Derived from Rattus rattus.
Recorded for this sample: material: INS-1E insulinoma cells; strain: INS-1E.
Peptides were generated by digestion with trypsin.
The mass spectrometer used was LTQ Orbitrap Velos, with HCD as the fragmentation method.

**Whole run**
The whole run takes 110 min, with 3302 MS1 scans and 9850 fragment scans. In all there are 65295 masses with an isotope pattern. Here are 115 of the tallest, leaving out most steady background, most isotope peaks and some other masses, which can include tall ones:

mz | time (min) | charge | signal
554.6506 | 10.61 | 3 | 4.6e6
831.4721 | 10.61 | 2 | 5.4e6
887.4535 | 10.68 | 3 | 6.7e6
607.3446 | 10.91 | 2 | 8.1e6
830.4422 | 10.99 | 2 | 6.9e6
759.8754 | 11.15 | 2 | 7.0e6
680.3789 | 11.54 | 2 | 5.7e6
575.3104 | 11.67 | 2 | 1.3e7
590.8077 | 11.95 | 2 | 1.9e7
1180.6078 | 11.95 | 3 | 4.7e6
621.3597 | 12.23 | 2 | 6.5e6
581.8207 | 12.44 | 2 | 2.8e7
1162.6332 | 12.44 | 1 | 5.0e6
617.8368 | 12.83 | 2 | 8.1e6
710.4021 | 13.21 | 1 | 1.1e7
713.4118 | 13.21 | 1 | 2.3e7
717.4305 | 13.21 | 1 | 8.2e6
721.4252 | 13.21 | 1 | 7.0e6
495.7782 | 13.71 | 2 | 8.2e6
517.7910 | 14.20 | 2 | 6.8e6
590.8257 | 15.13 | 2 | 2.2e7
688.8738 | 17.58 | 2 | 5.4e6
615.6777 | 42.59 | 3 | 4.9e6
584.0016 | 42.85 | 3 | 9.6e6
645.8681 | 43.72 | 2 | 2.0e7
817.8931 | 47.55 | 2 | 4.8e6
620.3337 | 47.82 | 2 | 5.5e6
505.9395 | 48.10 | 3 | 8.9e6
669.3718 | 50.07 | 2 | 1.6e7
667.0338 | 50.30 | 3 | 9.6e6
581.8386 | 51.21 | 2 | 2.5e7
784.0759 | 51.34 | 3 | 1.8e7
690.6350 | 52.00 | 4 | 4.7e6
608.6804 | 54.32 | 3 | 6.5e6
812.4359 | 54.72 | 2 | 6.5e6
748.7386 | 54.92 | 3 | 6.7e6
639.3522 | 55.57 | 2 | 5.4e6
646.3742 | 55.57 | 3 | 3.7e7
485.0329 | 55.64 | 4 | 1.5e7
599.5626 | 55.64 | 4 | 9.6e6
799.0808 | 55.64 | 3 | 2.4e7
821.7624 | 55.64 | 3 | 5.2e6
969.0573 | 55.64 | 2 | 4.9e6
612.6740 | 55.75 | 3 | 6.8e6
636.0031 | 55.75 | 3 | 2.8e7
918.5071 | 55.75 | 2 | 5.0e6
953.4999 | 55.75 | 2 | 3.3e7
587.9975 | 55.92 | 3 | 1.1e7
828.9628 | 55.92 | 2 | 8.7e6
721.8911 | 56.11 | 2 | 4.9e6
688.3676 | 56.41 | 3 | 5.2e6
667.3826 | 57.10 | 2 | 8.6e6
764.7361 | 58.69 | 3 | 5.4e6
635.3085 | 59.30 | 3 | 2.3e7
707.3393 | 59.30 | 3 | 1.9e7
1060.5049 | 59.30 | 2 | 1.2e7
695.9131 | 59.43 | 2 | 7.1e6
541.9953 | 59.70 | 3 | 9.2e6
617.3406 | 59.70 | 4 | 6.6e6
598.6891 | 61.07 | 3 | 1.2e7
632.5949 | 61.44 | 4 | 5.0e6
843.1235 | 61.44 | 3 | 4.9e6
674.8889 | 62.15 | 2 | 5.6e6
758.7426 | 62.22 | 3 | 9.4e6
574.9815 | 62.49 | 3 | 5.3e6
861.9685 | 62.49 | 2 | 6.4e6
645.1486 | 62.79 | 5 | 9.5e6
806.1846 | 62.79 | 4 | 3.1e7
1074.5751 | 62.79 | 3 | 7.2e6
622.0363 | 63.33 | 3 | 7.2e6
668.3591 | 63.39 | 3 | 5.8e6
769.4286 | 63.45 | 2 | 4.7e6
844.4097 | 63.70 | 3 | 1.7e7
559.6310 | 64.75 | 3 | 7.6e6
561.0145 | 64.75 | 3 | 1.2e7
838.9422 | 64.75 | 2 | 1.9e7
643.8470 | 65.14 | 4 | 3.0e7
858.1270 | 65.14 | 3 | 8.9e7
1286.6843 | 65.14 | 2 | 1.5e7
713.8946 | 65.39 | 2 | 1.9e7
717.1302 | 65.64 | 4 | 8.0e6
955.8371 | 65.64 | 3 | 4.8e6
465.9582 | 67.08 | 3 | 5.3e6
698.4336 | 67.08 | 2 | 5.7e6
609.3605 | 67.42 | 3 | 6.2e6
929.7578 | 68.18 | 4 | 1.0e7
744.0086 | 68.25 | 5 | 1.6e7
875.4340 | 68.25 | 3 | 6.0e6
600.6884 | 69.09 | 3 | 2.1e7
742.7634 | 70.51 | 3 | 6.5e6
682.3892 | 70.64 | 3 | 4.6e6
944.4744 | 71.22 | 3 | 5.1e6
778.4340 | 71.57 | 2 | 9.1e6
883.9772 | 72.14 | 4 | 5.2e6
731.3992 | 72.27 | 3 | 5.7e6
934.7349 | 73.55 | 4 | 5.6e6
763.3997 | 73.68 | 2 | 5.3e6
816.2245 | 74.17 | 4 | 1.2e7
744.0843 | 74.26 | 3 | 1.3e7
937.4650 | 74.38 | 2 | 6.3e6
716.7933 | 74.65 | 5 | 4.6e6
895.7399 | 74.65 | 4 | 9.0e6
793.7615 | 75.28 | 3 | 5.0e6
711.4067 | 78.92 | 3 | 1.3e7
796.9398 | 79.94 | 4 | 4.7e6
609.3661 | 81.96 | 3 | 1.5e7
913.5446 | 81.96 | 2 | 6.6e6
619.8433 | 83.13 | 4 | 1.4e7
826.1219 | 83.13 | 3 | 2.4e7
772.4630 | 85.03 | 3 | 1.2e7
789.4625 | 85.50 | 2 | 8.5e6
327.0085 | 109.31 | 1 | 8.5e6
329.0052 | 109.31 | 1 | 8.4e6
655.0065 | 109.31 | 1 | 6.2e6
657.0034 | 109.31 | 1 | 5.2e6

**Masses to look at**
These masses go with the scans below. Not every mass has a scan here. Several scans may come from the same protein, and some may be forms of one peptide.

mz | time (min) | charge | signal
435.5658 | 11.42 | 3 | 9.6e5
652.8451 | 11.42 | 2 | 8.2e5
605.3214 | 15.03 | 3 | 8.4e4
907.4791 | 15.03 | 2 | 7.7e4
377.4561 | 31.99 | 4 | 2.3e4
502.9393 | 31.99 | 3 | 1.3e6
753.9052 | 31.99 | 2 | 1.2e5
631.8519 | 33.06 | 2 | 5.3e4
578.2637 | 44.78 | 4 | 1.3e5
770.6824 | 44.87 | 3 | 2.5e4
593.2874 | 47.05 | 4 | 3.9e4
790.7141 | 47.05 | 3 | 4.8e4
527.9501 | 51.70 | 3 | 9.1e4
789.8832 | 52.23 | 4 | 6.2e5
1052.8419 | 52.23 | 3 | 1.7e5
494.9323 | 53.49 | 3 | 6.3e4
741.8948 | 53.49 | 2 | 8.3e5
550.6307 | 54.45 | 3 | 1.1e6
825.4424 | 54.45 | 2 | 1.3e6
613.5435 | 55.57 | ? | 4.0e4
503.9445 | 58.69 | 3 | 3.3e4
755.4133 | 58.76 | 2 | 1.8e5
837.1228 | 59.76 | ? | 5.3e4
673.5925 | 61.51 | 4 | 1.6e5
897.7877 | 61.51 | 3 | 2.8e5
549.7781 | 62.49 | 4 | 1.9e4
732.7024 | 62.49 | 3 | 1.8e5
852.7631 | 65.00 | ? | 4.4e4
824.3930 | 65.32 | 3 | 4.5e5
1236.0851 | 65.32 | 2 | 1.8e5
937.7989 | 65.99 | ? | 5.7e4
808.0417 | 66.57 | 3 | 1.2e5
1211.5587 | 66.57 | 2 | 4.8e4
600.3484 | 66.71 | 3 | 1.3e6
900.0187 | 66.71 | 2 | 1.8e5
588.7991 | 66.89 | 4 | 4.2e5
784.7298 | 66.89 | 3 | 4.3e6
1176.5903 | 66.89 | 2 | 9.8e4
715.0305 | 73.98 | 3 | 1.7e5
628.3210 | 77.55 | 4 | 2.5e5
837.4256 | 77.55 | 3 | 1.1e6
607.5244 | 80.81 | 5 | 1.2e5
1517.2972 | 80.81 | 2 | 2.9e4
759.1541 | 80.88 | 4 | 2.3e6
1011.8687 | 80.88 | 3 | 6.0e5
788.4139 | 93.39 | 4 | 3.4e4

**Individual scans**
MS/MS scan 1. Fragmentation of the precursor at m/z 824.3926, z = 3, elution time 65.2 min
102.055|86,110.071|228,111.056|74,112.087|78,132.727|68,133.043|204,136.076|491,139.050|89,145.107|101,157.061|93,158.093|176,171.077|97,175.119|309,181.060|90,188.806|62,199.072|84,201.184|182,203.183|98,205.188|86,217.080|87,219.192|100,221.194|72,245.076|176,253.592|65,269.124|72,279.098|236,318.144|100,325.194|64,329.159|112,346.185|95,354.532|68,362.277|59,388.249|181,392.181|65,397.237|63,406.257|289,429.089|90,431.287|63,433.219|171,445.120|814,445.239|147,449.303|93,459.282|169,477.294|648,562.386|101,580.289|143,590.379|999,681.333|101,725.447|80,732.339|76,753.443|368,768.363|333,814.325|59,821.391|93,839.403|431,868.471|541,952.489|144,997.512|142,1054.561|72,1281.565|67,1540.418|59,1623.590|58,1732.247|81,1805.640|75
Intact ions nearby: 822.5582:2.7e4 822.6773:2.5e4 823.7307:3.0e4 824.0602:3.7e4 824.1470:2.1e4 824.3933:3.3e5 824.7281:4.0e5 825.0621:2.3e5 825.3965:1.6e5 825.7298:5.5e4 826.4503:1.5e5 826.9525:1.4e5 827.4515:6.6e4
Peak labels:
590.38 → b3
477.29 → b2
868.47 → b5
136.08 → Y immonium
839.40 → y8
753.44 → b4
768.36 → y7
175.12 → y1
406.26 → b1
279.10 → internal YD
133.04 → C(cam) immonium
158.09 → y1-NH3
245.08 → internal DE
433.22 → y4
459.28 → b2-H2O
952.49 → y9
580.29 → y5
997.51 → b6
329.16 → y3-NH3
562.39 → a3
681.33 → y6
346.19 → y3
821.39 → y8-H2O
449.30 → a2
217.08 → internal ES
102.06 → E immonium
199.07 → internal ES-H2O
725.45 → a4
112.09 → R-NH3 immonium
392.18 → internal LYD
Peptide call: (itraq8)-TALYDESC(cam)SSTLASTFSNGR (very strong)
Protein: Neuroendocrine convertase 2 (Pcsk2, P28841, Rattus norvegicus)

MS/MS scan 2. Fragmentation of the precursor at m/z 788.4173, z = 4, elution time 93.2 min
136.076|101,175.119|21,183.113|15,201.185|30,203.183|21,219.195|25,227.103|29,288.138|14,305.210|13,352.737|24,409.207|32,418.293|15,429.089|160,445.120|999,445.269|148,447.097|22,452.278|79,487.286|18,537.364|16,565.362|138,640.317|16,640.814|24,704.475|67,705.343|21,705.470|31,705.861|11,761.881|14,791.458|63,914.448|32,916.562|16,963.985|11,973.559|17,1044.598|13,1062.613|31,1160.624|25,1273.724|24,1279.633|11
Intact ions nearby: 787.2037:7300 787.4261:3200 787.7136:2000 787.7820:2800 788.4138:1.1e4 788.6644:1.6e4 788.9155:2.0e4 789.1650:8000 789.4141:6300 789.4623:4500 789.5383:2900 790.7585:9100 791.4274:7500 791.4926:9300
Peak labels:
565.36 → b2
136.08 → Y immonium
452.28 → b1
704.48 → y3
791.46 → b4
1062.61 → b7
705.47 → y3 M+1
640.81 → y8++ M+1
352.74 → y3++
175.12 → y1
973.56 → b6-H2O
640.32 → y8++
537.36 → a2
305.21 → whole tag
1044.60 → b7-H2O
1279.63 → y8
Peptide call: (itraq8)-FIPEISAYVGTFLEGC(cam)QDDPK(itraq8)R (strong)
Protein: Myb-binding protein 1A (Mybbp1a, O35821, Rattus norvegicus)

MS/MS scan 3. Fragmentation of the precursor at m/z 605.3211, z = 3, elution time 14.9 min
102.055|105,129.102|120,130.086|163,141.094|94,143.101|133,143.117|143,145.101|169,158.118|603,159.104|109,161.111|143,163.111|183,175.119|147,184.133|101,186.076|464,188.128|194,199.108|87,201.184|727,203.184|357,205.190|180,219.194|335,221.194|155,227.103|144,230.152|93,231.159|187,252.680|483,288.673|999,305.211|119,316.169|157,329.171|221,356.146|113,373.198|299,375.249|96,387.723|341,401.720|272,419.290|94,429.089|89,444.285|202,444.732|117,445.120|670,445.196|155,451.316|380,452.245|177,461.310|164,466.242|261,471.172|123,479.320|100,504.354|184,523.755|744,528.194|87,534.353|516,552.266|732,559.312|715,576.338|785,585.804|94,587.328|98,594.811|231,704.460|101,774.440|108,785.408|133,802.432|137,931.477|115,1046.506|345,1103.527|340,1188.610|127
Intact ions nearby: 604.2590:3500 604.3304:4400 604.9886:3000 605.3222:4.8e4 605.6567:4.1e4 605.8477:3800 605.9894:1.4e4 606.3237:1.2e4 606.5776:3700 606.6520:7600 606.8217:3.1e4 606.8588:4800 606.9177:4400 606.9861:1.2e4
Peak labels:
288.67 → b2++
576.34 → b2
523.76 → b6++
552.27 → b7++
559.31 → b2-NH3
534.35 → y2-CH4SO
451.32 → y1
1046.51 → b6
1103.53 → b7
401.72 → b4++
466.24 → b5++
231.16 → b1++
461.31 → b1
802.43 → b4
785.41 → b4-NH3
471.17 → internal DPEE
305.21 → whole tag
931.48 → b5
356.15 → internal PEE
774.44 → a4
102.06 → E immonium
704.46 → y4-CH4SO
528.19 → internal PEEDG
Peptide call: (itraq8)-RDPEEDGIM(ox)K(itraq8) (very strong)
Protein: Cohesin subunit SA (Stag2, A0A0G2K4D9, Rattus norvegicus)

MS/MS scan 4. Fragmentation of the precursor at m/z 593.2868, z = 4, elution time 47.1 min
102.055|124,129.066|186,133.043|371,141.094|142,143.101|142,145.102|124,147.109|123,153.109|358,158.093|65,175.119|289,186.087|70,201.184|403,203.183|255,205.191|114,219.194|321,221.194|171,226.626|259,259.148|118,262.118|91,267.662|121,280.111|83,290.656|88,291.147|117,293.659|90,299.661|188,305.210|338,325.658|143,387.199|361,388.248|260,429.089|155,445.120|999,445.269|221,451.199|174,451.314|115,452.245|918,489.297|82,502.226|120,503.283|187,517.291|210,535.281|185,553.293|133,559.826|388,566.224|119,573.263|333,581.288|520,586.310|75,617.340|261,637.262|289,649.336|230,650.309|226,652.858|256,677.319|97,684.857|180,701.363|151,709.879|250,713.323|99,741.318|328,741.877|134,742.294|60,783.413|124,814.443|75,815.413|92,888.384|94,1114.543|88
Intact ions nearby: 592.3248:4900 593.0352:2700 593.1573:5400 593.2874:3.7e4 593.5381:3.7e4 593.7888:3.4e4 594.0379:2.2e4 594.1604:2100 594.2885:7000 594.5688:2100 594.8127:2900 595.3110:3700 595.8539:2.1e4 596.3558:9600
Peak labels:
452.25 → b1
581.29 → b2
133.04 → C(cam) immonium
387.20 → y3-CH4SO
305.21 → whole tag
573.26 → y5-CH4SO
741.32 → b3
175.12 → y1
637.26 → y5
617.34 → y8-CH4SO++
652.86 → y9-CH4SO++
709.88 → y10-CH4SO++
649.34 → y8++
517.29 → b2-CH4SO
503.28 → y6-CH4SO++
535.28 → y6++
684.86 → y9++
451.20 → y3
741.88 → y10++
553.29 → a2
102.06 → E immonium
783.41 → y11-CH4SO++
502.23 → y4-CH4SO
566.22 → y4
713.32 → a3
677.32 → b3-CH4SO
888.38 → b4
815.41 → y11++
158.09 → y1-NH3
Peptide call: (itraq8)-M(ox)EC(cam)FNADLK(itraq8)ADM(ox)ER (very strong)
Protein: Sorting nexin-30 (Snx30, A0A0G2JUF2, Rattus norvegicus)

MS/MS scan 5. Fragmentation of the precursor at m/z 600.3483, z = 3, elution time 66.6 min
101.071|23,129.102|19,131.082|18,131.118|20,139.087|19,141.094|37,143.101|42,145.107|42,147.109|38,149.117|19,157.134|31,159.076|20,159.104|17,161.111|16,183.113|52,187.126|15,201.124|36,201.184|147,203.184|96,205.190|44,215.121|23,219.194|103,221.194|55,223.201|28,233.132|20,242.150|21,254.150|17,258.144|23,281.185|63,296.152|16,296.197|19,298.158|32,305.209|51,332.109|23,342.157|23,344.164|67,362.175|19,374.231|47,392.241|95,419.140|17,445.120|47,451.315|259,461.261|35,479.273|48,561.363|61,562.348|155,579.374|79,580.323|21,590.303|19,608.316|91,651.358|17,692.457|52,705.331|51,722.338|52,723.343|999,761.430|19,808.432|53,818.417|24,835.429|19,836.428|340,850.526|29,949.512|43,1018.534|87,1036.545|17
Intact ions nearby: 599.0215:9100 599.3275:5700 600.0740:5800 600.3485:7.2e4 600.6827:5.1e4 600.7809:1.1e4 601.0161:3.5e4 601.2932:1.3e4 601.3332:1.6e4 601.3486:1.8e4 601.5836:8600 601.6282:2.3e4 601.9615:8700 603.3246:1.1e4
Peak labels:
723.34 → b4
836.43 → b5
451.32 → y1
562.35 → y2-NH3
392.24 → b1
608.32 → b3
1018.53 → b7-H2O
579.37 → y2
561.36 → y2-H2O
808.43 → a5
183.11 → internal LS-H2O
692.46 → y3
705.33 → b4-H2O
305.21 → whole tag
479.27 → b2
949.51 → b6
201.12 → internal LS
461.26 → b2-H2O
850.53 → y5
818.42 → b5-H2O
332.11 → internal SED
101.07 → Q immonium
580.32 → a3
242.15 → internal LQ
159.08 → internal SA
590.30 → b3-H2O
131.08 → internal SA-CO
1036.55 → b7
Peptide call: (itraq8)-SSEDLLSALQK(itraq8) (very strong)
Protein: Unconventional myosin-VI (Myo6, A0A8I6ACM8, Rattus norvegicus)

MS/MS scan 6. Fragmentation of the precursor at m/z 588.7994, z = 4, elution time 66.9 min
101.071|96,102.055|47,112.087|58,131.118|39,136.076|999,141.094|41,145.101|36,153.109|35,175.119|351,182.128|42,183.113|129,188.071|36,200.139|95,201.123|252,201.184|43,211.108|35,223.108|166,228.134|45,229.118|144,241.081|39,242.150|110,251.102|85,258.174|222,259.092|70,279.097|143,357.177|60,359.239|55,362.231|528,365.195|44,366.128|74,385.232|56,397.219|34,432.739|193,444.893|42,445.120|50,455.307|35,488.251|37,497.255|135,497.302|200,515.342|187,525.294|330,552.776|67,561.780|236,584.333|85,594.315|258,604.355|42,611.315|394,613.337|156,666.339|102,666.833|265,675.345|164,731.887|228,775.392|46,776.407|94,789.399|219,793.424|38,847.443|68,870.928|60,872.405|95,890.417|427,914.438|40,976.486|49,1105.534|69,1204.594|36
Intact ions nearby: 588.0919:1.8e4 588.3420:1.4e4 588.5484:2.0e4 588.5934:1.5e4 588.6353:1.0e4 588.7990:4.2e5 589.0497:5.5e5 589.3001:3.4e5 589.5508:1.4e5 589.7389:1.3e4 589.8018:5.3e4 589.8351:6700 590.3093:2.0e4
Peak labels:
136.08 → Y immonium
362.23 → b1
890.42 → b5
611.32 → y10++
175.12 → y1
525.29 → b2
666.83 → y11-NH3++
594.32 → b3-H2O
201.12 → internal DL-CO
561.78 → y9++
731.89 → y12++
258.17 → y4++
789.40 → y13++
497.30 → a2
432.74 → y7++
515.34 → y4
223.11 → internal YS-CO
675.35 → y11++
613.34 → y5-NH3
229.12 → internal DL
279.10 → internal YD
497.26 → y8++
242.15 → internal LQ
666.34 → y11-H2O++
101.07 → Q immonium
200.14 → internal QV-CO
872.41 → b5-H2O
776.41 → y6-NH3
251.10 → internal YS
584.33 → a3
366.13 → internal SYD
259.09 → internal EE
1105.53 → y9-NH3
847.44 → y7-NH3
552.78 → y9-H2O++
357.18 → internal DLQ
870.93 → y14++
112.09 → R-NH3 immonium
385.23 → y3-NH3
976.49 → y8-NH3
102.06 → E immonium
775.39 → b4
228.13 → internal QV
914.44 → y15++
241.08 → internal EE-H2O
793.42 → y6
488.25 → y12+++
1204.59 → y10-NH3
397.22 → y6++
Peptide call: (itraq8)-GYSYDLQVEEAYDLARR (very strong)
Protein: Proteasome subunit beta type-5 (Psmb5, P28075, Rattus norvegicus)

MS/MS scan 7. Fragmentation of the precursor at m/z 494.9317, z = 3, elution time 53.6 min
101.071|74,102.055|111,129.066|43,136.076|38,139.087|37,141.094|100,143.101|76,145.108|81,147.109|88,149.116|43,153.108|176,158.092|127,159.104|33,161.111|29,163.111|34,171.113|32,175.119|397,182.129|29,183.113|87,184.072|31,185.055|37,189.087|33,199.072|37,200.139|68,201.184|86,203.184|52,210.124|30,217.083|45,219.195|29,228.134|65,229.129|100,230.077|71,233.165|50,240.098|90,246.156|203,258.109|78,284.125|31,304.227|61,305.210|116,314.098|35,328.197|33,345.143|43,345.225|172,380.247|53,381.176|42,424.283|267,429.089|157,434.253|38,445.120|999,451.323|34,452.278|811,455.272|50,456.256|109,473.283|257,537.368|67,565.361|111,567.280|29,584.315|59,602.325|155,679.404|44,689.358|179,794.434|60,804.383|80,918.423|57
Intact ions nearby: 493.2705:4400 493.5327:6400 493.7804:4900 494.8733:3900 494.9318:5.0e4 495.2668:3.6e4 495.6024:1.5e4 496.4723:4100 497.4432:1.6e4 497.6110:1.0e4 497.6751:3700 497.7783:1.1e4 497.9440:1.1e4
Peak labels:
452.28 → b1
175.12 → y1
424.28 → a1
473.28 → y4
246.16 → y2
689.36 → y6
345.23 → y3
602.33 → y5
158.09 → y1-NH3
305.21 → whole tag
102.06 → E immonium
565.36 → b2
456.26 → y4-NH3
229.13 → y2-NH3
240.10 → internal EQ-H2O
804.38 → y7
258.11 → internal EQ
101.07 → Q immonium
230.08 → internal ND
200.14 → internal LN-CO
537.37 → a2
228.13 → internal LN
794.43 → b4
584.32 → y5-H2O
918.42 → y8
455.27 → y4-H2O
217.08 → internal SE
679.40 → b3
345.14 → internal SEQ
199.07 → internal SE-H2O
189.09 → internal SE-CO
328.20 → y3-NH3
171.11 → internal VA
Peptide call: (itraq8)-FLNDSEQVAR (very strong)
Protein: Transmembrane and ubiquitin-like domain-containing protein 1 (Tmub1, Q53AQ4, Rattus norvegicus)

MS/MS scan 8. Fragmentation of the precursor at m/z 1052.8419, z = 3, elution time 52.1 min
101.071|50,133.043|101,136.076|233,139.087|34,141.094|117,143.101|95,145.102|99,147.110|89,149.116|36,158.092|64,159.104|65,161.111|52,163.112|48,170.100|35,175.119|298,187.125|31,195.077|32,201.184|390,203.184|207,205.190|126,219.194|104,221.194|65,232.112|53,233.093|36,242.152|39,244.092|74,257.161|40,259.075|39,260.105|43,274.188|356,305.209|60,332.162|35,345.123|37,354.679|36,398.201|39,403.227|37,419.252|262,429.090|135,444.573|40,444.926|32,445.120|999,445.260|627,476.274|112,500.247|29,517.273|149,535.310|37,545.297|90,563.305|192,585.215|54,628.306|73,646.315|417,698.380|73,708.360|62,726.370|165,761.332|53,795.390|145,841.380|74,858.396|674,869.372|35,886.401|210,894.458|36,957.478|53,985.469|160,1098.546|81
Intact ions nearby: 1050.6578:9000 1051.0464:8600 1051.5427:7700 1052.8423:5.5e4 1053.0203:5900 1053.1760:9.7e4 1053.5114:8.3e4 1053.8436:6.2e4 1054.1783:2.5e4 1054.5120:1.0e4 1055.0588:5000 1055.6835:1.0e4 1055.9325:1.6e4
Peak labels:
858.40 → y7
646.32 → y5
274.19 → y2
175.12 → y1
419.25 → b1
136.08 → Y immonium
886.40 → b5
563.31 → b3
726.37 → b4
985.47 → b6
517.27 → y4
476.27 → b2
133.04 → C(cam) immonium
545.30 → b3-H2O
1098.55 → b7
841.38 → y7-NH3
244.09 → internal DQ
698.38 → a4
628.31 → y5-H2O
158.09 → y1-NH3
708.36 → b4-H2O
305.21 → whole tag
585.22 → internal PDENE
957.48 → a6
232.11 → internal C(cam)V-CO
761.33 → y6
101.07 → Q immonium
260.11 → internal C(cam)V
257.16 → y2-NH3
242.15 → internal LQ
535.31 → a3
403.23 → y3
869.37 → b5-NH3
500.25 → y4-NH3
Peptide call: (itraq8)-NGSYC(cam)VLQM(ox)DQSYK(itraq8)PDENEVR (very strong)
Protein: Bifunctional purine biosynthesis protein ATIC (Atic, O35567, Rattus norvegicus)

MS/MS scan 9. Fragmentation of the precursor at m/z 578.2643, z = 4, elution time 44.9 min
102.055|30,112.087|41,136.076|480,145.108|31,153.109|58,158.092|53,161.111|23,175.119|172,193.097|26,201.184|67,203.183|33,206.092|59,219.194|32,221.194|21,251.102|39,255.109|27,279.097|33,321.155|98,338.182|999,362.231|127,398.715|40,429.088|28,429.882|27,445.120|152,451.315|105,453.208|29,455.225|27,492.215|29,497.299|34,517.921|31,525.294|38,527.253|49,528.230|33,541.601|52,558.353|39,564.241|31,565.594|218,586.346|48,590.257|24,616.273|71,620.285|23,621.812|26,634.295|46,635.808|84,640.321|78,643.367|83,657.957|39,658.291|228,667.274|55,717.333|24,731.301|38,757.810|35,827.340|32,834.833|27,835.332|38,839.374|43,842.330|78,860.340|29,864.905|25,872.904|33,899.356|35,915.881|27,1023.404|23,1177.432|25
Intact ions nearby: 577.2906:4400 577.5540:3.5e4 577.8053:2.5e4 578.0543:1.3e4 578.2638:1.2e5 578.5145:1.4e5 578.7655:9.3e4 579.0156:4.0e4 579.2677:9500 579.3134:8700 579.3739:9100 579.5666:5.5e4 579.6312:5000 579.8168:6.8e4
Peak labels:
338.18 → y2
136.08 → Y immonium
658.29 → b13+++
565.59 → b11+++
175.12 → y1
362.23 → b1
321.16 → y2-NH3
635.81 → b8-NH3++
640.32 → b3
842.33 → y6-H2O
616.27 → y4
158.09 → y1-NH3
527.25 → b10+++
839.37 → b11-NH3++
112.09 → R-NH3 immonium
398.72 → b4++
251.10 → internal YD-CO
731.30 → y5
525.29 → b2
757.81 → y11++
497.30 → a2
279.10 → internal YD
827.34 → y12-NH3++
564.24 → internal DRYE
102.06 → E immonium
453.21 → y3
492.22 → internal YDRG
860.34 → y6
429.88 → b8+++
590.26 → y8++
717.33 → b9-NH3++
1023.40 → y7
Peptide call: (itraq8)-GYDRGYDRYEDYDYR (very strong)
Protein: Transformer 2 alpha (Tra2a, A0A8J8Y9E0, Rattus norvegicus)

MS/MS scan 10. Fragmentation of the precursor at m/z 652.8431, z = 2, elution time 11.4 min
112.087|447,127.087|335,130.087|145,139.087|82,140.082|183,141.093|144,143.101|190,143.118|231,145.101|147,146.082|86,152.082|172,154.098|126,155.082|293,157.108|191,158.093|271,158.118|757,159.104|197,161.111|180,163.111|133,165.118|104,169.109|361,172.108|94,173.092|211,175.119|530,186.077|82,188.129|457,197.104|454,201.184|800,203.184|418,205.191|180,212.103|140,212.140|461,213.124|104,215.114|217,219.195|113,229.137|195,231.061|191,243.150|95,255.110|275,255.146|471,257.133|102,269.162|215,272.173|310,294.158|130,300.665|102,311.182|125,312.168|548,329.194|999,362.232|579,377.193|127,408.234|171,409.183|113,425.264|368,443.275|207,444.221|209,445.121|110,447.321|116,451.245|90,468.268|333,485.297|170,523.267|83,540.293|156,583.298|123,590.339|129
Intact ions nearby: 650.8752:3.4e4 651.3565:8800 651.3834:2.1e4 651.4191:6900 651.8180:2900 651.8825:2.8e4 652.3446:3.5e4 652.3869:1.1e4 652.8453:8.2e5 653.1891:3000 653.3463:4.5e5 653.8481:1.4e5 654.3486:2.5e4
Peak labels:
329.19 → y3
362.23 → b1
312.17 → y3-NH3
175.12 → y1
255.15 → y2-NH3
112.09 → R-NH3 immonium
468.27 → y4-NH3
272.17 → y2
158.09 → y1-NH3
157.11 → y1-H2O
485.30 → y4
590.34 → b3
311.18 → y3-H2O
583.30 → y5-NH3
447.32 → a2
300.67 → y5++
243.15 → y4++
Peptide call: (itraq8)-GLDDDRGPR (very strong)
Protein: Eukaryotic translation initiation factor 3 subunit A (Eif3a, Q1JU68, Rattus norvegicus)

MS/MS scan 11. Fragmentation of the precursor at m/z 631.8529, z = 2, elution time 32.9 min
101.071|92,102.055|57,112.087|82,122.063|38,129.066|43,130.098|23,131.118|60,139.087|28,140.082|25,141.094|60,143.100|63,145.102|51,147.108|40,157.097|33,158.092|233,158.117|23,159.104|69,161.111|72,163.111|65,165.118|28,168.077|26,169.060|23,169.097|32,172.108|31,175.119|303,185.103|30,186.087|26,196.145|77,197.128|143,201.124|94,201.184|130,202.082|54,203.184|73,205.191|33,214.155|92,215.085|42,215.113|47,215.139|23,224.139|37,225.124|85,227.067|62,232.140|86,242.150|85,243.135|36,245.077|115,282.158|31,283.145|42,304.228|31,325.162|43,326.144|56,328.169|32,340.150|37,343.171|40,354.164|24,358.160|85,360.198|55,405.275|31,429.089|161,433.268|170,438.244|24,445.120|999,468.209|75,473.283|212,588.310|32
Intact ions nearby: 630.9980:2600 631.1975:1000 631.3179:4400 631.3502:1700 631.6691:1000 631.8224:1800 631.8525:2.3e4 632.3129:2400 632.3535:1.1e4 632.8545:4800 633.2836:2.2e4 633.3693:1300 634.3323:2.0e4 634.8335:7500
Peak labels:
175.12 → y1
158.09 → y1-NH3
473.28 → y4
433.27 → b1
101.07 → Q immonium
232.14 → y2
358.16 → internal IED
112.09 → R-NH3 immonium
102.06 → E immonium
360.20 → y3
215.11 → y2-NH3
343.17 → y3-NH3
340.15 → internal IED-H2O
588.31 → y5
405.28 → a1
Peptide call: (itraq8)-QIEDLQGR (very strong)
Protein: E3 ubiquitin-protein ligase TTC3 (Ttc3, D3ZSP7, Rattus norvegicus)

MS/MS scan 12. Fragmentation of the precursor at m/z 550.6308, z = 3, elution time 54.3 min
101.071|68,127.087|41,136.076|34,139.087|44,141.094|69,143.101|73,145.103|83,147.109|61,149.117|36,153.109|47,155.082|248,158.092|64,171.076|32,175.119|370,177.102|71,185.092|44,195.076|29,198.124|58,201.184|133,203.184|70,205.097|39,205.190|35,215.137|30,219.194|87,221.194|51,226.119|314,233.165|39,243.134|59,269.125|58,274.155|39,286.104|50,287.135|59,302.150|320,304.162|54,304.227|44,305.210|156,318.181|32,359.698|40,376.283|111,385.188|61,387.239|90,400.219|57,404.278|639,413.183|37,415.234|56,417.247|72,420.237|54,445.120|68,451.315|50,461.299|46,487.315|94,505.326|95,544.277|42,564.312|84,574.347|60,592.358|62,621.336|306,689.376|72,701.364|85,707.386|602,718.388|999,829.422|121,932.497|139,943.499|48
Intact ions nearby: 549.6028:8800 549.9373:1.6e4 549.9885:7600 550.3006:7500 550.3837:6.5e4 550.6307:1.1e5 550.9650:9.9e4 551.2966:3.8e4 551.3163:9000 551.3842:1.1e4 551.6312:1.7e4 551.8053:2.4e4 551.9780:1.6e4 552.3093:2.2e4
Peak labels:
718.39 → y6
404.28 → b1
707.39 → b4
175.12 → y1
302.15 → internal PGF
226.12 → internal PQ
621.34 → y5
155.08 → internal PG
305.21 → whole tag
932.50 → b6
829.42 → y7-NH3
376.28 → a1
505.33 → b2
487.32 → b2-H2O
701.36 → y6-NH3
564.31 → y4
689.38 → b4-H2O
417.25 → y3
177.10 → internal GF-CO
101.07 → Q immonium
158.09 → y1-NH3
592.36 → b3
574.35 → b3-H2O
287.14 → y2-NH3
243.13 → internal LE
198.12 → internal PQ-CO
400.22 → y3-NH3
415.23 → internal PGFL
304.16 → y2
943.50 → y8
544.28 → internal PGFLE
127.09 → internal PG-CO
359.70 → y6++
205.10 → internal GF
318.18 → internal GFL
215.14 → internal LE-CO
Peptide call: (itraq8)-VTSDPQPGFLER (very strong)
Protein: Transmembrane protein 43 (Tmem43, Q5XIP9, Rattus norvegicus)

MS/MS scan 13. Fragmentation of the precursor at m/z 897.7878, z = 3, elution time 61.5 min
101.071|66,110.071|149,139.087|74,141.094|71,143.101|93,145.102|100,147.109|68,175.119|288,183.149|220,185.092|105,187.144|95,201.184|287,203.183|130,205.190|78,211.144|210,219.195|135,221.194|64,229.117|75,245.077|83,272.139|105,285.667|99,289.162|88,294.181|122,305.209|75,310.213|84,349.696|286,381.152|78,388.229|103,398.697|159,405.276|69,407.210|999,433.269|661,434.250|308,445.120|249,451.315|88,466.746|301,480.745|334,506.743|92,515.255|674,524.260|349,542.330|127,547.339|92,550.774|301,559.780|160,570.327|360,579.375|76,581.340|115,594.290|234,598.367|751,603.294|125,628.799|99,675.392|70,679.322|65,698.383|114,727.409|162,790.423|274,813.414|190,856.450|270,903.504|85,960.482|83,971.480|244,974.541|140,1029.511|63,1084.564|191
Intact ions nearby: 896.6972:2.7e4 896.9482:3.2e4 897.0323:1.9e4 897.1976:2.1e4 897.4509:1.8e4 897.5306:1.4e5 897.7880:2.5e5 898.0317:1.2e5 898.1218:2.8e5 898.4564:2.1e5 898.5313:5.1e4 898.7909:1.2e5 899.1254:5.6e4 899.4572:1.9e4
Peak labels:
407.21 → b4++
598.37 → y5
515.26 → b6-H2O++
433.27 → b1
570.33 → b2
524.26 → b6++
480.75 → b5++
550.77 → b7-H2O++
175.12 → y1
349.70 → b3++
856.45 → y7
971.48 → y8
594.29 → b8-H2O++
183.15 → internal PI-CO
211.14 → internal PI
1084.56 → y9
813.41 → b4
727.41 → y6
559.78 → b7++
398.70 → b4-NH3++
110.07 → H immonium
542.33 → a2
603.29 → b8++
581.34 → y5-NH3
698.38 → b3
272.14 → y2-NH3
388.23 → y3
285.67 → b2++
289.16 → y2
310.21 → internal PIV
960.48 → b5
245.08 → internal DE
381.15 → internal HQD
229.12 → internal LD
305.21 → whole tag
405.28 → a1
101.07 → Q immonium
1029.51 → b6-H2O
Peptide call: (itraq8)-QHQDFSASSTTILDEEPIVNR (very strong)
Protein: U4/U6.U5 tri-snRNP-associated protein 1 (Sart1, Q5XIW8, Rattus norvegicus)

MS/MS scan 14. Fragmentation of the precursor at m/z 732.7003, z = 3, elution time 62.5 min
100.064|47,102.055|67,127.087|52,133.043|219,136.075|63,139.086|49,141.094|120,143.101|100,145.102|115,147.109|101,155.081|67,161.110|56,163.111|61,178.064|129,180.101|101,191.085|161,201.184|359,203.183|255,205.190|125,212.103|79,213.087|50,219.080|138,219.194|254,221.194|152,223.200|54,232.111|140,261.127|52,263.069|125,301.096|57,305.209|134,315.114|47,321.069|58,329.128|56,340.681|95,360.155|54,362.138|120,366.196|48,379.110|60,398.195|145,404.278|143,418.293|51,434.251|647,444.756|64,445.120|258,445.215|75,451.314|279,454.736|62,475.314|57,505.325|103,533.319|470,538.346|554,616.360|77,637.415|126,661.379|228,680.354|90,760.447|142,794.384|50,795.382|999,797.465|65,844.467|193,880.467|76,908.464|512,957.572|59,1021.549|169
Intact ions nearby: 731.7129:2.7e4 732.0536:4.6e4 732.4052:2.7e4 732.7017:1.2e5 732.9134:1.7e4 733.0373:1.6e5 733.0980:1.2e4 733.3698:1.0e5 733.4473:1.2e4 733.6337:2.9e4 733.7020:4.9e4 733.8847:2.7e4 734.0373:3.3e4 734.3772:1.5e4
Peak labels:
795.38 → b4
434.25 → b1
538.35 → y2
908.46 → b5
533.32 → b2
451.31 → y1
133.04 → C(cam) immonium
844.47 → b5-CH4SO
1021.55 → b6
191.09 → internal M(ox)A-CO
219.08 → internal M(ox)A
305.21 → whole tag
637.42 → y3
263.07 → internal M(ox)D
362.14 → internal VM(ox)D
505.33 → a2
680.35 → b3
616.36 → b3-CH4SO
880.47 → a5
102.06 → E immonium
379.11 → internal M(ox)AC(cam)
321.07 → internal C(cam)C(cam)
261.13 → internal IM(ox)
Peptide call: (itraq8)-EVM(ox)DLIM(ox)AC(cam)C(cam)VSK(itraq8) (very strong)
Protein: Exportin-5 (Xpo5, A0A8I6AKL8, Rattus norvegicus)

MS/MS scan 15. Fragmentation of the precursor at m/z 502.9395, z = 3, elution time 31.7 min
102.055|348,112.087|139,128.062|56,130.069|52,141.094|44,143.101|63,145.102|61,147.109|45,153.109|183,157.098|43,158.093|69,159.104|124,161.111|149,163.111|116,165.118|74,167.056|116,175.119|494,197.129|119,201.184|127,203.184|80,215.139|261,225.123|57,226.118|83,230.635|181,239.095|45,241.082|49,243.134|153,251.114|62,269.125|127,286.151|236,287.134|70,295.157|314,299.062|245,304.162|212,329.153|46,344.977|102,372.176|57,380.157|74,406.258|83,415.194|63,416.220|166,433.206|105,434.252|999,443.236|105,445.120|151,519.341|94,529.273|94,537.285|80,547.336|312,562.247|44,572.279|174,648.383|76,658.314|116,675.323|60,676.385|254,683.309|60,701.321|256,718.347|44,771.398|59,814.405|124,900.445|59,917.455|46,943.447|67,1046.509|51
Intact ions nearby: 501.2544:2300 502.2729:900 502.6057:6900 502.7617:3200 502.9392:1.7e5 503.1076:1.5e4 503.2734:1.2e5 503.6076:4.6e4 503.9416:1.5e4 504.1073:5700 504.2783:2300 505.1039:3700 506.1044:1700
Peak labels:
434.25 → b1
175.12 → y1
102.06 → E immonium
295.16 → y4++
547.34 → b2
215.14 → internal LE-CO
701.32 → y5-NH3
676.39 → b3
286.15 → y2-H2O
304.16 → y2
230.64 → y3++
572.28 → y4-NH3
416.22 → y6++
243.13 → internal LE
112.09 → R-NH3 immonium
814.41 → y6-NH3
443.24 → y3-NH3
519.34 → a2
406.26 → a1
537.29 → y8++
648.38 → a3
287.13 → y2-NH3
158.09 → y1-NH3
943.45 → y7-NH3
415.19 → internal EER
225.12 → internal LE-H2O
372.18 → internal EIE
718.35 → y5
Peptide call: (itraq8)-ELEIEERER (very strong)
Protein: Eukaryotic translation initiation factor 3 subunit A (Eif3a, Q1JU68, Rattus norvegicus)

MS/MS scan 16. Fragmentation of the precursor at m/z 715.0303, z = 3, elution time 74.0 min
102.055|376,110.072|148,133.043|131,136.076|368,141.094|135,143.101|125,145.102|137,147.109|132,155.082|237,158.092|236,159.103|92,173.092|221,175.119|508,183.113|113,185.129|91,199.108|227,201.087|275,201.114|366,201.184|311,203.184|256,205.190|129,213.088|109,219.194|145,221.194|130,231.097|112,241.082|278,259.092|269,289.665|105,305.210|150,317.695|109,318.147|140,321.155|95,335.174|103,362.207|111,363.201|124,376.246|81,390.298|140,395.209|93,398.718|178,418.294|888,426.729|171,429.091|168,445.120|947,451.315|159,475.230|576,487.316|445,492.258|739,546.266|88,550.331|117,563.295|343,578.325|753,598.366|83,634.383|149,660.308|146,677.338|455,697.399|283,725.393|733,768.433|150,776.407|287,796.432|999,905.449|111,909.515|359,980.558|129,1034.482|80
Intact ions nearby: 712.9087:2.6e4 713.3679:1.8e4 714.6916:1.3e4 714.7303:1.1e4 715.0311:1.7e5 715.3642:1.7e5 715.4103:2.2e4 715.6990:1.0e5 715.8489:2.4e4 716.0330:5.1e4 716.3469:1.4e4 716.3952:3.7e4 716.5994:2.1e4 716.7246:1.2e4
Peak labels:
796.43 → b4
418.29 → b1
578.33 → b2
492.26 → y4
725.39 → b3
475.23 → y4-NH3
175.12 → y1
677.34 → y6
102.06 → E immonium
136.08 → Y immonium
909.52 → b5
563.30 → y5
776.41 → y7
697.40 → a3
241.08 → internal EE-H2O
201.09 → internal AE
259.09 → internal EE
155.08 → internal PG
158.09 → y1-NH3
173.09 → internal AE-CO
305.21 → whole tag
768.43 → a4
660.31 → y6-NH3
318.15 → internal PGY
390.30 → a1
133.04 → C(cam) immonium
980.56 → b6
550.33 → a2
231.10 → internal EE-CO
905.45 → y8
321.16 → y2-NH3
395.21 → y3
185.13 → internal AI
546.27 → y5-NH3
1034.48 → y9
Peptide call: (itraq8)-LC(cam)FAIAEEEVNAPGYR (very strong)
Protein: Capping protein regulator and myosin 1 linker 1 (Carmil1, A0A8I6A2B1, Rattus norvegicus)

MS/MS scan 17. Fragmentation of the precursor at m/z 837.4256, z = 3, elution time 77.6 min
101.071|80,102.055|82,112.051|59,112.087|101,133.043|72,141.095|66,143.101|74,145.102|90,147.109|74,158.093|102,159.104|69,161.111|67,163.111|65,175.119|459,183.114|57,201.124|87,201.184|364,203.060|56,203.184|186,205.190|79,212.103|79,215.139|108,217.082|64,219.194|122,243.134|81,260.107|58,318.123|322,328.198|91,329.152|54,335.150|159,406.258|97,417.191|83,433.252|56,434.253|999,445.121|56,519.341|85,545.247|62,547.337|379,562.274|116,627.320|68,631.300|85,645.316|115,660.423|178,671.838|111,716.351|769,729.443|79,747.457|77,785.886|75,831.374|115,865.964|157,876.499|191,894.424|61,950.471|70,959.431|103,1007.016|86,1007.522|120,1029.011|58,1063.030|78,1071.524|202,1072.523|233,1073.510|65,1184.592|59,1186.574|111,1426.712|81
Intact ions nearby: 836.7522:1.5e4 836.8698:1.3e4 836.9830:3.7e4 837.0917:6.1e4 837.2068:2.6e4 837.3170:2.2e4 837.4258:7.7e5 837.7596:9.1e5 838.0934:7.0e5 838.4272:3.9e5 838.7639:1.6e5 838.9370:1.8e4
Peak labels:
434.25 → b1
716.35 → y6-CH4SO
175.12 → y1
547.34 → b2
318.12 → y2-NH3
1072.52 → y9-CH4SO
876.50 → b5
660.42 → b3
335.15 → y2
865.96 → b12++
562.27 → y4
831.37 → y7-CH4SO
645.32 → y5-CH4SO
1186.57 → y10-CH4SO
959.43 → y8-CH4SO
158.09 → y1-NH3
112.09 → R-NH3 immonium
406.26 → a1
201.12 → internal LS
519.34 → a2
417.19 → y3-NH3
102.06 → E immonium
101.07 → Q immonium
729.44 → b4-H2O
747.46 → b4
133.04 → C(cam) immonium
1073.51 → y9-CH4SO M+1
217.08 → internal SE
545.25 → y4-NH3
260.11 → internal VC(cam)
183.11 → internal LS-H2O
Peptide call: (itraq8)-EILSEVERNLQDAM(ox)QVC(cam)R (very strong)
Protein: T-complex protein 1 subunit gamma (Cct3, Q6P502, Rattus norvegicus)

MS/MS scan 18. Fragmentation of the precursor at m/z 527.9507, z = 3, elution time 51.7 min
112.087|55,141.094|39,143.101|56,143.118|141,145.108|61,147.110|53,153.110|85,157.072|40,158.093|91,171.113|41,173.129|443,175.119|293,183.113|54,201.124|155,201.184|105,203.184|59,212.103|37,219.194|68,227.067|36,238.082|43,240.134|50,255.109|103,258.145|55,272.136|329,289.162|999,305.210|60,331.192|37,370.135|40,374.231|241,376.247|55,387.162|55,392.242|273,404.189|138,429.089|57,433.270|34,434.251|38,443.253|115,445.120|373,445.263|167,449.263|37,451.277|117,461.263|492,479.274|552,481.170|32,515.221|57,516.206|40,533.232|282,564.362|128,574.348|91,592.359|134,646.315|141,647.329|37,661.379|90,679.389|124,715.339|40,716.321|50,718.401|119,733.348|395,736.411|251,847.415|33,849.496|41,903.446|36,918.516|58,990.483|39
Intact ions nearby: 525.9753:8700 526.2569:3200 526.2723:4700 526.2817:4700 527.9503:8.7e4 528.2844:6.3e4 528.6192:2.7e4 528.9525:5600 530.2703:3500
Peak labels:
289.16 → y2
479.27 → b2
461.26 → b2-H2O
173.13 → internal SI-CO
733.35 → y6
272.14 → y2-NH3
175.12 → y1
533.23 → y4
392.24 → b1
736.41 → b5
201.12 → internal SI
143.12 → internal GI-CO
646.32 → y5
404.19 → y3
592.36 → b3
564.36 → a3
679.39 → b4
718.40 → b5-H2O
451.28 → a2
443.25 → internal ISLE
574.35 → b3-H2O
158.09 → y1-NH3
661.38 → b4-H2O
305.21 → whole tag
918.52 → b7-H2O
515.22 → y4-H2O
387.16 → y3-NH3
258.15 → internal ISG
112.09 → R-NH3 immonium
183.11 → internal SI-H2O
716.32 → y6-NH3
240.13 → internal ISG-H2O
171.11 → internal GI
849.50 → b6
715.34 → y6-H2O
516.21 → y4-NH3
990.48 → y9
647.33 → y5 M+1
903.45 → y8
Peptide call: (itraq8)-SSISGISLEDNR (very strong)
Protein: PDZ and LIM domain protein 4 (Pdlim4, P36202, Rattus norvegicus)

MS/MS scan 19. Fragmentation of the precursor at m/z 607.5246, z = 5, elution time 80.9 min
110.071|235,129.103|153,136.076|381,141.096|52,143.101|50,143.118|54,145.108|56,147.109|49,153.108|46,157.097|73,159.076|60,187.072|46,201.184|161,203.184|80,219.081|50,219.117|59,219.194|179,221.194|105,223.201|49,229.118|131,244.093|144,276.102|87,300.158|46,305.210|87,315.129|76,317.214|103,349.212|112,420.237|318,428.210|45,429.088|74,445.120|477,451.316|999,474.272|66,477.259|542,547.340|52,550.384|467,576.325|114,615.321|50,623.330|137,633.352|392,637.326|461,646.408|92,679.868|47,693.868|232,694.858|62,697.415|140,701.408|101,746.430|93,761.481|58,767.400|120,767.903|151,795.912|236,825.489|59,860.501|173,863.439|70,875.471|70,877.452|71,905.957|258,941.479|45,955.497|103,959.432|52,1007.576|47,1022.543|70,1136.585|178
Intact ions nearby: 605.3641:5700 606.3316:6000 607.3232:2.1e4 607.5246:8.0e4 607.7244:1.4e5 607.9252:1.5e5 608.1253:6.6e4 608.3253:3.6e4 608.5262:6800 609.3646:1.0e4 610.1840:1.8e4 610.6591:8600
Peak labels:
451.32 → y1
477.26 → b2
550.38 → y2
637.33 → b9++
633.35 → b4
136.08 → Y immonium
420.24 → b1
905.96 → b14++
795.91 → b12++
110.07 → H immonium
693.87 → b10++
1136.59 → b8
129.10 → internal GV-CO
767.90 → b11++ M+1
244.09 → internal DAG
697.42 → y3
229.12 → internal LD
767.40 → b11++
576.33 → b3
349.21 → y3++
317.21 → y3-CH4SO++
955.50 → b15++
746.43 → b5
276.10 → internal GAM(ox)
305.21 → whole tag
315.13 → internal DAGA
157.10 → internal GV
877.45 → b13++
1022.54 → b7
875.47 → b6
159.08 → internal DA-CO
825.49 → y5
761.48 → y5-CH4SO
219.08 → internal AM(ox)
187.07 → internal DA
300.16 → internal GLE
Peptide call: (itraq8)-N(deam)GVGLEFNHLFGYGVLDAGAM(ox)VK(itraq8) (very strong)
Protein: Neuroendocrine convertase 2 (Pcsk2, P28841, Rattus norvegicus)

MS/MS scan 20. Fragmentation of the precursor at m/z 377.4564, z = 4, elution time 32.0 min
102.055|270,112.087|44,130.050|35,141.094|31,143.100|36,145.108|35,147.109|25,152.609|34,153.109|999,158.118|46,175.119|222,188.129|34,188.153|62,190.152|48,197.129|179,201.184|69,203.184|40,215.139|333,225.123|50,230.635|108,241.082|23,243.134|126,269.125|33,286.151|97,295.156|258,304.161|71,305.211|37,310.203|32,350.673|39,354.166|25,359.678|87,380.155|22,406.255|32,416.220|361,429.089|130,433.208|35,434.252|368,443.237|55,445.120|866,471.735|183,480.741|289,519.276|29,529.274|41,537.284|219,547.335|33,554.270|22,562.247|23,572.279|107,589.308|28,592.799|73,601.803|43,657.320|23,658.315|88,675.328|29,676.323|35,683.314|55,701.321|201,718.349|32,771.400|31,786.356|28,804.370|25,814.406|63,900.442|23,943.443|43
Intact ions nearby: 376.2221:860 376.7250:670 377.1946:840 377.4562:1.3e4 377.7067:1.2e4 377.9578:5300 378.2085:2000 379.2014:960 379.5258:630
Same neutral mass as scan 15, in a different charge state and at about the same time. The peaks in common include that scan's b2, y1, y2, y3++, y4++, y5, y6++ and y8++.
Peak labels:
434.25 → b1
416.22 → y6++
215.14 → internal LE-CO
480.74 → y7++
102.06 → E immonium
295.16 → y4++
175.12 → y1
537.28 → y8++
701.32 → y5-NH3
471.74 → y7-H2O++
243.13 → internal LE
230.64 → y3++
572.28 → y4-NH3
286.15 → y2-H2O
359.68 → y5++
304.16 → y2
814.41 → y6-NH3
443.24 → y3-NH3
225.12 → internal LE-H2O
112.09 → R-NH3 immonium
943.44 → y7-NH3
350.67 → y5-H2O++
305.21 → whole tag
547.34 → b2
718.35 → y5
589.31 → y4
Peptide call: (itraq8)-ELEIEERER (very strong)
Protein: Eukaryotic translation initiation factor 3 subunit A (Eif3a, Q1JU68, Rattus norvegicus)

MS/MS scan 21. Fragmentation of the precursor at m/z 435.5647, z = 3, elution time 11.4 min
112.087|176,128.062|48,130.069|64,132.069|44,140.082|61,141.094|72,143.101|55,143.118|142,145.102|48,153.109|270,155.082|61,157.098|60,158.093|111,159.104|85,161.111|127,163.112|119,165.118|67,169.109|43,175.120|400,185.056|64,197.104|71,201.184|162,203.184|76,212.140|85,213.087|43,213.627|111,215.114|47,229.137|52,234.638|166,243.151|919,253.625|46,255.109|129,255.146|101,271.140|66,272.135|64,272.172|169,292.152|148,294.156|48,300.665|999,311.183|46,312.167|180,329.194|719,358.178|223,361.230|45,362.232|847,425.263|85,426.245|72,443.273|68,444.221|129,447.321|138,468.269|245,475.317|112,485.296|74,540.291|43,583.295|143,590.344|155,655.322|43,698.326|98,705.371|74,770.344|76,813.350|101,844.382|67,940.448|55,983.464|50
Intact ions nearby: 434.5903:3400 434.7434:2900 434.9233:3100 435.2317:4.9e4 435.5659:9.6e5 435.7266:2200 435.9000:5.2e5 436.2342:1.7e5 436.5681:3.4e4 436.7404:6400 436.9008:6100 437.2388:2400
Same neutral mass as scan 10, at another charge and at about the same time. The peaks in common include scan 10's b1, b3, y1, y2, y3, y4, y4++ and y5++.
Peak labels:
300.67 → y5++
243.15 → y4++
362.23 → b1
329.19 → y3
175.12 → y1
468.27 → y4-NH3
358.18 → y6++
312.17 → y3-NH3
112.09 → R-NH3 immonium
272.17 → y2
234.64 → y4-NH3++
590.34 → b3
292.15 → y5-NH3++
583.30 → y5-NH3
447.32 → a2
475.32 → b2
158.09 → y1-NH3
255.15 → y2-NH3
813.35 → y7-NH3
698.33 → y6-NH3
485.30 → y4
705.37 → b4
272.14 → internal DR
155.08 → internal GP
311.18 → y3-H2O
Peptide call: (itraq8)-GLDDDRGPR (very strong)
Protein: Eukaryotic translation initiation factor 3 subunit A (Eif3a, Q1JU68, Rattus norvegicus)

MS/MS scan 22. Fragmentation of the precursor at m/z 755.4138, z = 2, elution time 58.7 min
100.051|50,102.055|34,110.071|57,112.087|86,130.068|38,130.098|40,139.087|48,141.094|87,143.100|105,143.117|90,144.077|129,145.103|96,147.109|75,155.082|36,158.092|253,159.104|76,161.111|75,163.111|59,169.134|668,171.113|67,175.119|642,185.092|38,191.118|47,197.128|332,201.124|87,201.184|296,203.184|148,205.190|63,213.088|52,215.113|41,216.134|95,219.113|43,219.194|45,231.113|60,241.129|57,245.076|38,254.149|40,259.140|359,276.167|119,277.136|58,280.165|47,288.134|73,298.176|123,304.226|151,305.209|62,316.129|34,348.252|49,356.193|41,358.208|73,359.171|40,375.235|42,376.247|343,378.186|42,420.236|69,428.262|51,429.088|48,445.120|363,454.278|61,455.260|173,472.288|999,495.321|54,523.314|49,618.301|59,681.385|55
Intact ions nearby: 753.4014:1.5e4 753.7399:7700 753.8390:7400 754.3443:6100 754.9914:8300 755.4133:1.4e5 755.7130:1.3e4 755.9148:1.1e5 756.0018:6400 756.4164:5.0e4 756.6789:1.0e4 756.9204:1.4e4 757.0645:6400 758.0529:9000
Peak labels:
472.29 → y4
169.13 → internal PV-CO
175.12 → y1
259.14 → y2-NH3
376.25 → b1
197.13 → internal PV
158.09 → y1-NH3
455.26 → y4-NH3
298.18 → internal PVT
276.17 → y2
143.12 → internal GI-CO
201.12 → internal VT
112.09 → R-NH3 immonium
358.21 → y3-NH3
171.11 → internal GI
305.21 → whole tag
454.28 → y4-H2O
681.39 → b4
495.32 → a2
213.09 → internal DP
348.25 → a1
523.31 → b2
280.17 → internal PVT-H2O
375.24 → y3
185.09 → internal DP-CO
245.08 → internal ED
102.06 → E immonium
Peptide call: (itraq8)-AFTGIEDPVTR (very strong)
Protein: Envoplakin (Evpl, A6HKV2, Rattus norvegicus)

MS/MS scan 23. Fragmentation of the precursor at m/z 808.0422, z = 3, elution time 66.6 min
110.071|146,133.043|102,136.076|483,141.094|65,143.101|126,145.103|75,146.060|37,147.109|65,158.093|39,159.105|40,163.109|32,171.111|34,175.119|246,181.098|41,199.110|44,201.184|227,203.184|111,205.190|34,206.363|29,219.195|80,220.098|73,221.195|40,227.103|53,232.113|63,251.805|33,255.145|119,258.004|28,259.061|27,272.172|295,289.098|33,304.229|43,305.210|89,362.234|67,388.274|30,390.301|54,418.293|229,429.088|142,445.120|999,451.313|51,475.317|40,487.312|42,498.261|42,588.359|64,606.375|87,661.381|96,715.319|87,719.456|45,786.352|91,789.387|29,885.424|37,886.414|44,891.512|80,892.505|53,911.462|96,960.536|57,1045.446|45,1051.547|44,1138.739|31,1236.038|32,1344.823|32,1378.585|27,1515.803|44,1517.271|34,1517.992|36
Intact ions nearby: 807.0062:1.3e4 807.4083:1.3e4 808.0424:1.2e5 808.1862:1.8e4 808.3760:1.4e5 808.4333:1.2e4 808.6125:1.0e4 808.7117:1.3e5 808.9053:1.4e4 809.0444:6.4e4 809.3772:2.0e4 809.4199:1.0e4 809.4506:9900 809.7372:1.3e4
Peak labels:
136.08 → Y immonium
272.17 → y2
175.12 → y1
418.29 → b1
255.15 → y2-NH3
133.04 → C(cam) immonium
786.35 → y7
305.21 → whole tag
715.32 → y6
606.38 → b3
891.51 → b6
588.36 → b3-H2O
390.30 → a1
892.51 → b6 M+1
719.46 → b4
1045.45 → y9
1051.55 → b7
487.31 → b2-H2O
498.26 → y4
158.09 → y1-NH3
885.42 → y8
289.10 → internal AGC(cam)
Peptide call: (itraq8)-ISTLGDC(cam)YYC(cam)VAGC(cam)PEPR (very strong)
Protein: Adenylate cyclase type 9 (Adcy9, M0R5U4, Rattus norvegicus)

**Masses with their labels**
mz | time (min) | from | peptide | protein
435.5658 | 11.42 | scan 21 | (itraq8)-GLDDDRGPR | Eif3a
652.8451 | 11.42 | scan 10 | (itraq8)-GLDDDRGPR | Eif3a
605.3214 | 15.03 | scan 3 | (itraq8)-RDPEEDGIM(ox)K(itraq8) | Stag2
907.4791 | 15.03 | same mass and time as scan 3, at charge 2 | (itraq8)-RDPEEDGIM(ox)K(itraq8) | Stag2
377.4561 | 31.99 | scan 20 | (itraq8)-ELEIEERER | Eif3a
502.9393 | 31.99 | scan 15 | (itraq8)-ELEIEERER | Eif3a
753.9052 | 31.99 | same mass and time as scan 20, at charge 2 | (itraq8)-ELEIEERER | Eif3a
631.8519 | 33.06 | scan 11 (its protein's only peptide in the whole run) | (itraq8)-QIEDLQGR | Ttc3 (rests on one peptide)
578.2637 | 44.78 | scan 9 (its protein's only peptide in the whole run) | (itraq8)-GYDRGYDRYEDYDYR | Tra2a (rests on one peptide)
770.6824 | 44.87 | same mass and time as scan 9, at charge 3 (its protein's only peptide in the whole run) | (itraq8)-GYDRGYDRYEDYDYR | Tra2a (rests on one peptide)
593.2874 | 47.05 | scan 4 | (itraq8)-M(ox)EC(cam)FNADLK(itraq8)ADM(ox)ER | Snx30
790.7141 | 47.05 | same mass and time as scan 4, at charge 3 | (itraq8)-M(ox)EC(cam)FNADLK(itraq8)ADM(ox)ER | Snx30
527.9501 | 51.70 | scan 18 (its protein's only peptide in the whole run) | (itraq8)-SSISGISLEDNR | Pdlim4 (rests on one peptide)
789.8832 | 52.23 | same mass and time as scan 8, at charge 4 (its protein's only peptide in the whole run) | (itraq8)-NGSYC(cam)VLQM(ox)DQSYK(itraq8)PDENEVR | Atic (rests on one peptide)
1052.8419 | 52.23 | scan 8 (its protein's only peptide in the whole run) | (itraq8)-NGSYC(cam)VLQM(ox)DQSYK(itraq8)PDENEVR | Atic (rests on one peptide)
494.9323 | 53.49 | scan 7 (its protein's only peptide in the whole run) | (itraq8)-FLNDSEQVAR | Tmub1 (rests on one peptide)
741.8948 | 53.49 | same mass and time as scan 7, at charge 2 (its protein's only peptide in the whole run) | (itraq8)-FLNDSEQVAR | Tmub1 (rests on one peptide)
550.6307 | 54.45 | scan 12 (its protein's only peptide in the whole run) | (itraq8)-VTSDPQPGFLER | Tmem43 (rests on one peptide)
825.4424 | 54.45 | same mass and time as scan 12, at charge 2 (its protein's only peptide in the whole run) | (itraq8)-VTSDPQPGFLER | Tmem43 (rests on one peptide)
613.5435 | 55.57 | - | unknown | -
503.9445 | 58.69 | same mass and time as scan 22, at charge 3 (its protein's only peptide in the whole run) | (itraq8)-AFTGIEDPVTR | Evpl (rests on one peptide)
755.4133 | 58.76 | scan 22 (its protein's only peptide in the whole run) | (itraq8)-AFTGIEDPVTR | Evpl (rests on one peptide)
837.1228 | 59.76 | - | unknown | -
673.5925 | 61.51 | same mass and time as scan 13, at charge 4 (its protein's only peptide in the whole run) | (itraq8)-QHQDFSASSTTILDEEPIVNR | Sart1 (rests on one peptide)
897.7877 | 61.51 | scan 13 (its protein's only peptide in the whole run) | (itraq8)-QHQDFSASSTTILDEEPIVNR | Sart1 (rests on one peptide)
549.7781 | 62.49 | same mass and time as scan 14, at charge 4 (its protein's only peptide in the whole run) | (itraq8)-EVM(ox)DLIM(ox)AC(cam)C(cam)VSK(itraq8) | Xpo5 (rests on one peptide)
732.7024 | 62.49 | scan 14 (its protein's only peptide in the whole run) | (itraq8)-EVM(ox)DLIM(ox)AC(cam)C(cam)VSK(itraq8) | Xpo5 (rests on one peptide)
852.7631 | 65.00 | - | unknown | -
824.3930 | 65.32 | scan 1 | (itraq8)-TALYDESC(cam)SSTLASTFSNGR | Pcsk2
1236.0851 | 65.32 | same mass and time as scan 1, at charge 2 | (itraq8)-TALYDESC(cam)SSTLASTFSNGR | Pcsk2
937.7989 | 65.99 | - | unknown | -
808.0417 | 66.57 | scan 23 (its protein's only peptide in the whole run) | (itraq8)-ISTLGDC(cam)YYC(cam)VAGC(cam)PEPR | Adcy9 (rests on one peptide)
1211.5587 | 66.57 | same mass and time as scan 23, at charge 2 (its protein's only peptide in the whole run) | (itraq8)-ISTLGDC(cam)YYC(cam)VAGC(cam)PEPR | Adcy9 (rests on one peptide)
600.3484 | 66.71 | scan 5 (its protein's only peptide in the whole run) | (itraq8)-SSEDLLSALQK(itraq8) | Myo6 (rests on one peptide)
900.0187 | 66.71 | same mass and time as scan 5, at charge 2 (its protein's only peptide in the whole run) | (itraq8)-SSEDLLSALQK(itraq8) | Myo6 (rests on one peptide)
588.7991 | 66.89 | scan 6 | (itraq8)-GYSYDLQVEEAYDLARR | Psmb5
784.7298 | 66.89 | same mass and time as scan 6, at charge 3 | (itraq8)-GYSYDLQVEEAYDLARR | Psmb5
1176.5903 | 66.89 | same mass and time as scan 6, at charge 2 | (itraq8)-GYSYDLQVEEAYDLARR | Psmb5
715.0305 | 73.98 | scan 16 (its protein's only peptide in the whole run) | (itraq8)-LC(cam)FAIAEEEVNAPGYR | Carmil1 (rests on one peptide)
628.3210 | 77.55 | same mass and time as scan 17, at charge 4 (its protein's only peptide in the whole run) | (itraq8)-EILSEVERNLQDAM(ox)QVC(cam)R | Cct3 (rests on one peptide)
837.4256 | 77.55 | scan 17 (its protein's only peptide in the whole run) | (itraq8)-EILSEVERNLQDAM(ox)QVC(cam)R | Cct3 (rests on one peptide)
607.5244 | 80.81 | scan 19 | (itraq8)-N(deam)GVGLEFNHLFGYGVLDAGAM(ox)VK(itraq8) | Pcsk2
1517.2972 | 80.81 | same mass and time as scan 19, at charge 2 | (itraq8)-N(deam)GVGLEFNHLFGYGVLDAGAM(ox)VK(itraq8) | Pcsk2
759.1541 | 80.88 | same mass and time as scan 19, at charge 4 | (itraq8)-N(deam)GVGLEFNHLFGYGVLDAGAM(ox)VK(itraq8) | Pcsk2
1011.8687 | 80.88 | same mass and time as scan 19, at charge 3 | (itraq8)-N(deam)GVGLEFNHLFGYGVLDAGAM(ox)VK(itraq8) | Pcsk2
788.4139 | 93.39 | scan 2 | (itraq8)-FIPEISAYVGTFLEGC(cam)QDDPK(itraq8)R | Mybbp1a

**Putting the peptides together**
- Scans 1 and 19: 2 peptides of Neuroendocrine convertase 2 (Pcsk2, P28841, Rattus norvegicus). These scans cover residues 339-358 and 431-453 of its 637 residues.
- Scans 10, 15, 20 and 21: 2 peptides of Eukaryotic translation initiation factor 3 subunit A (Eif3a, Q1JU68, Rattus norvegicus). These scans cover residues 862-870 and 961-969 of its 1354 residues.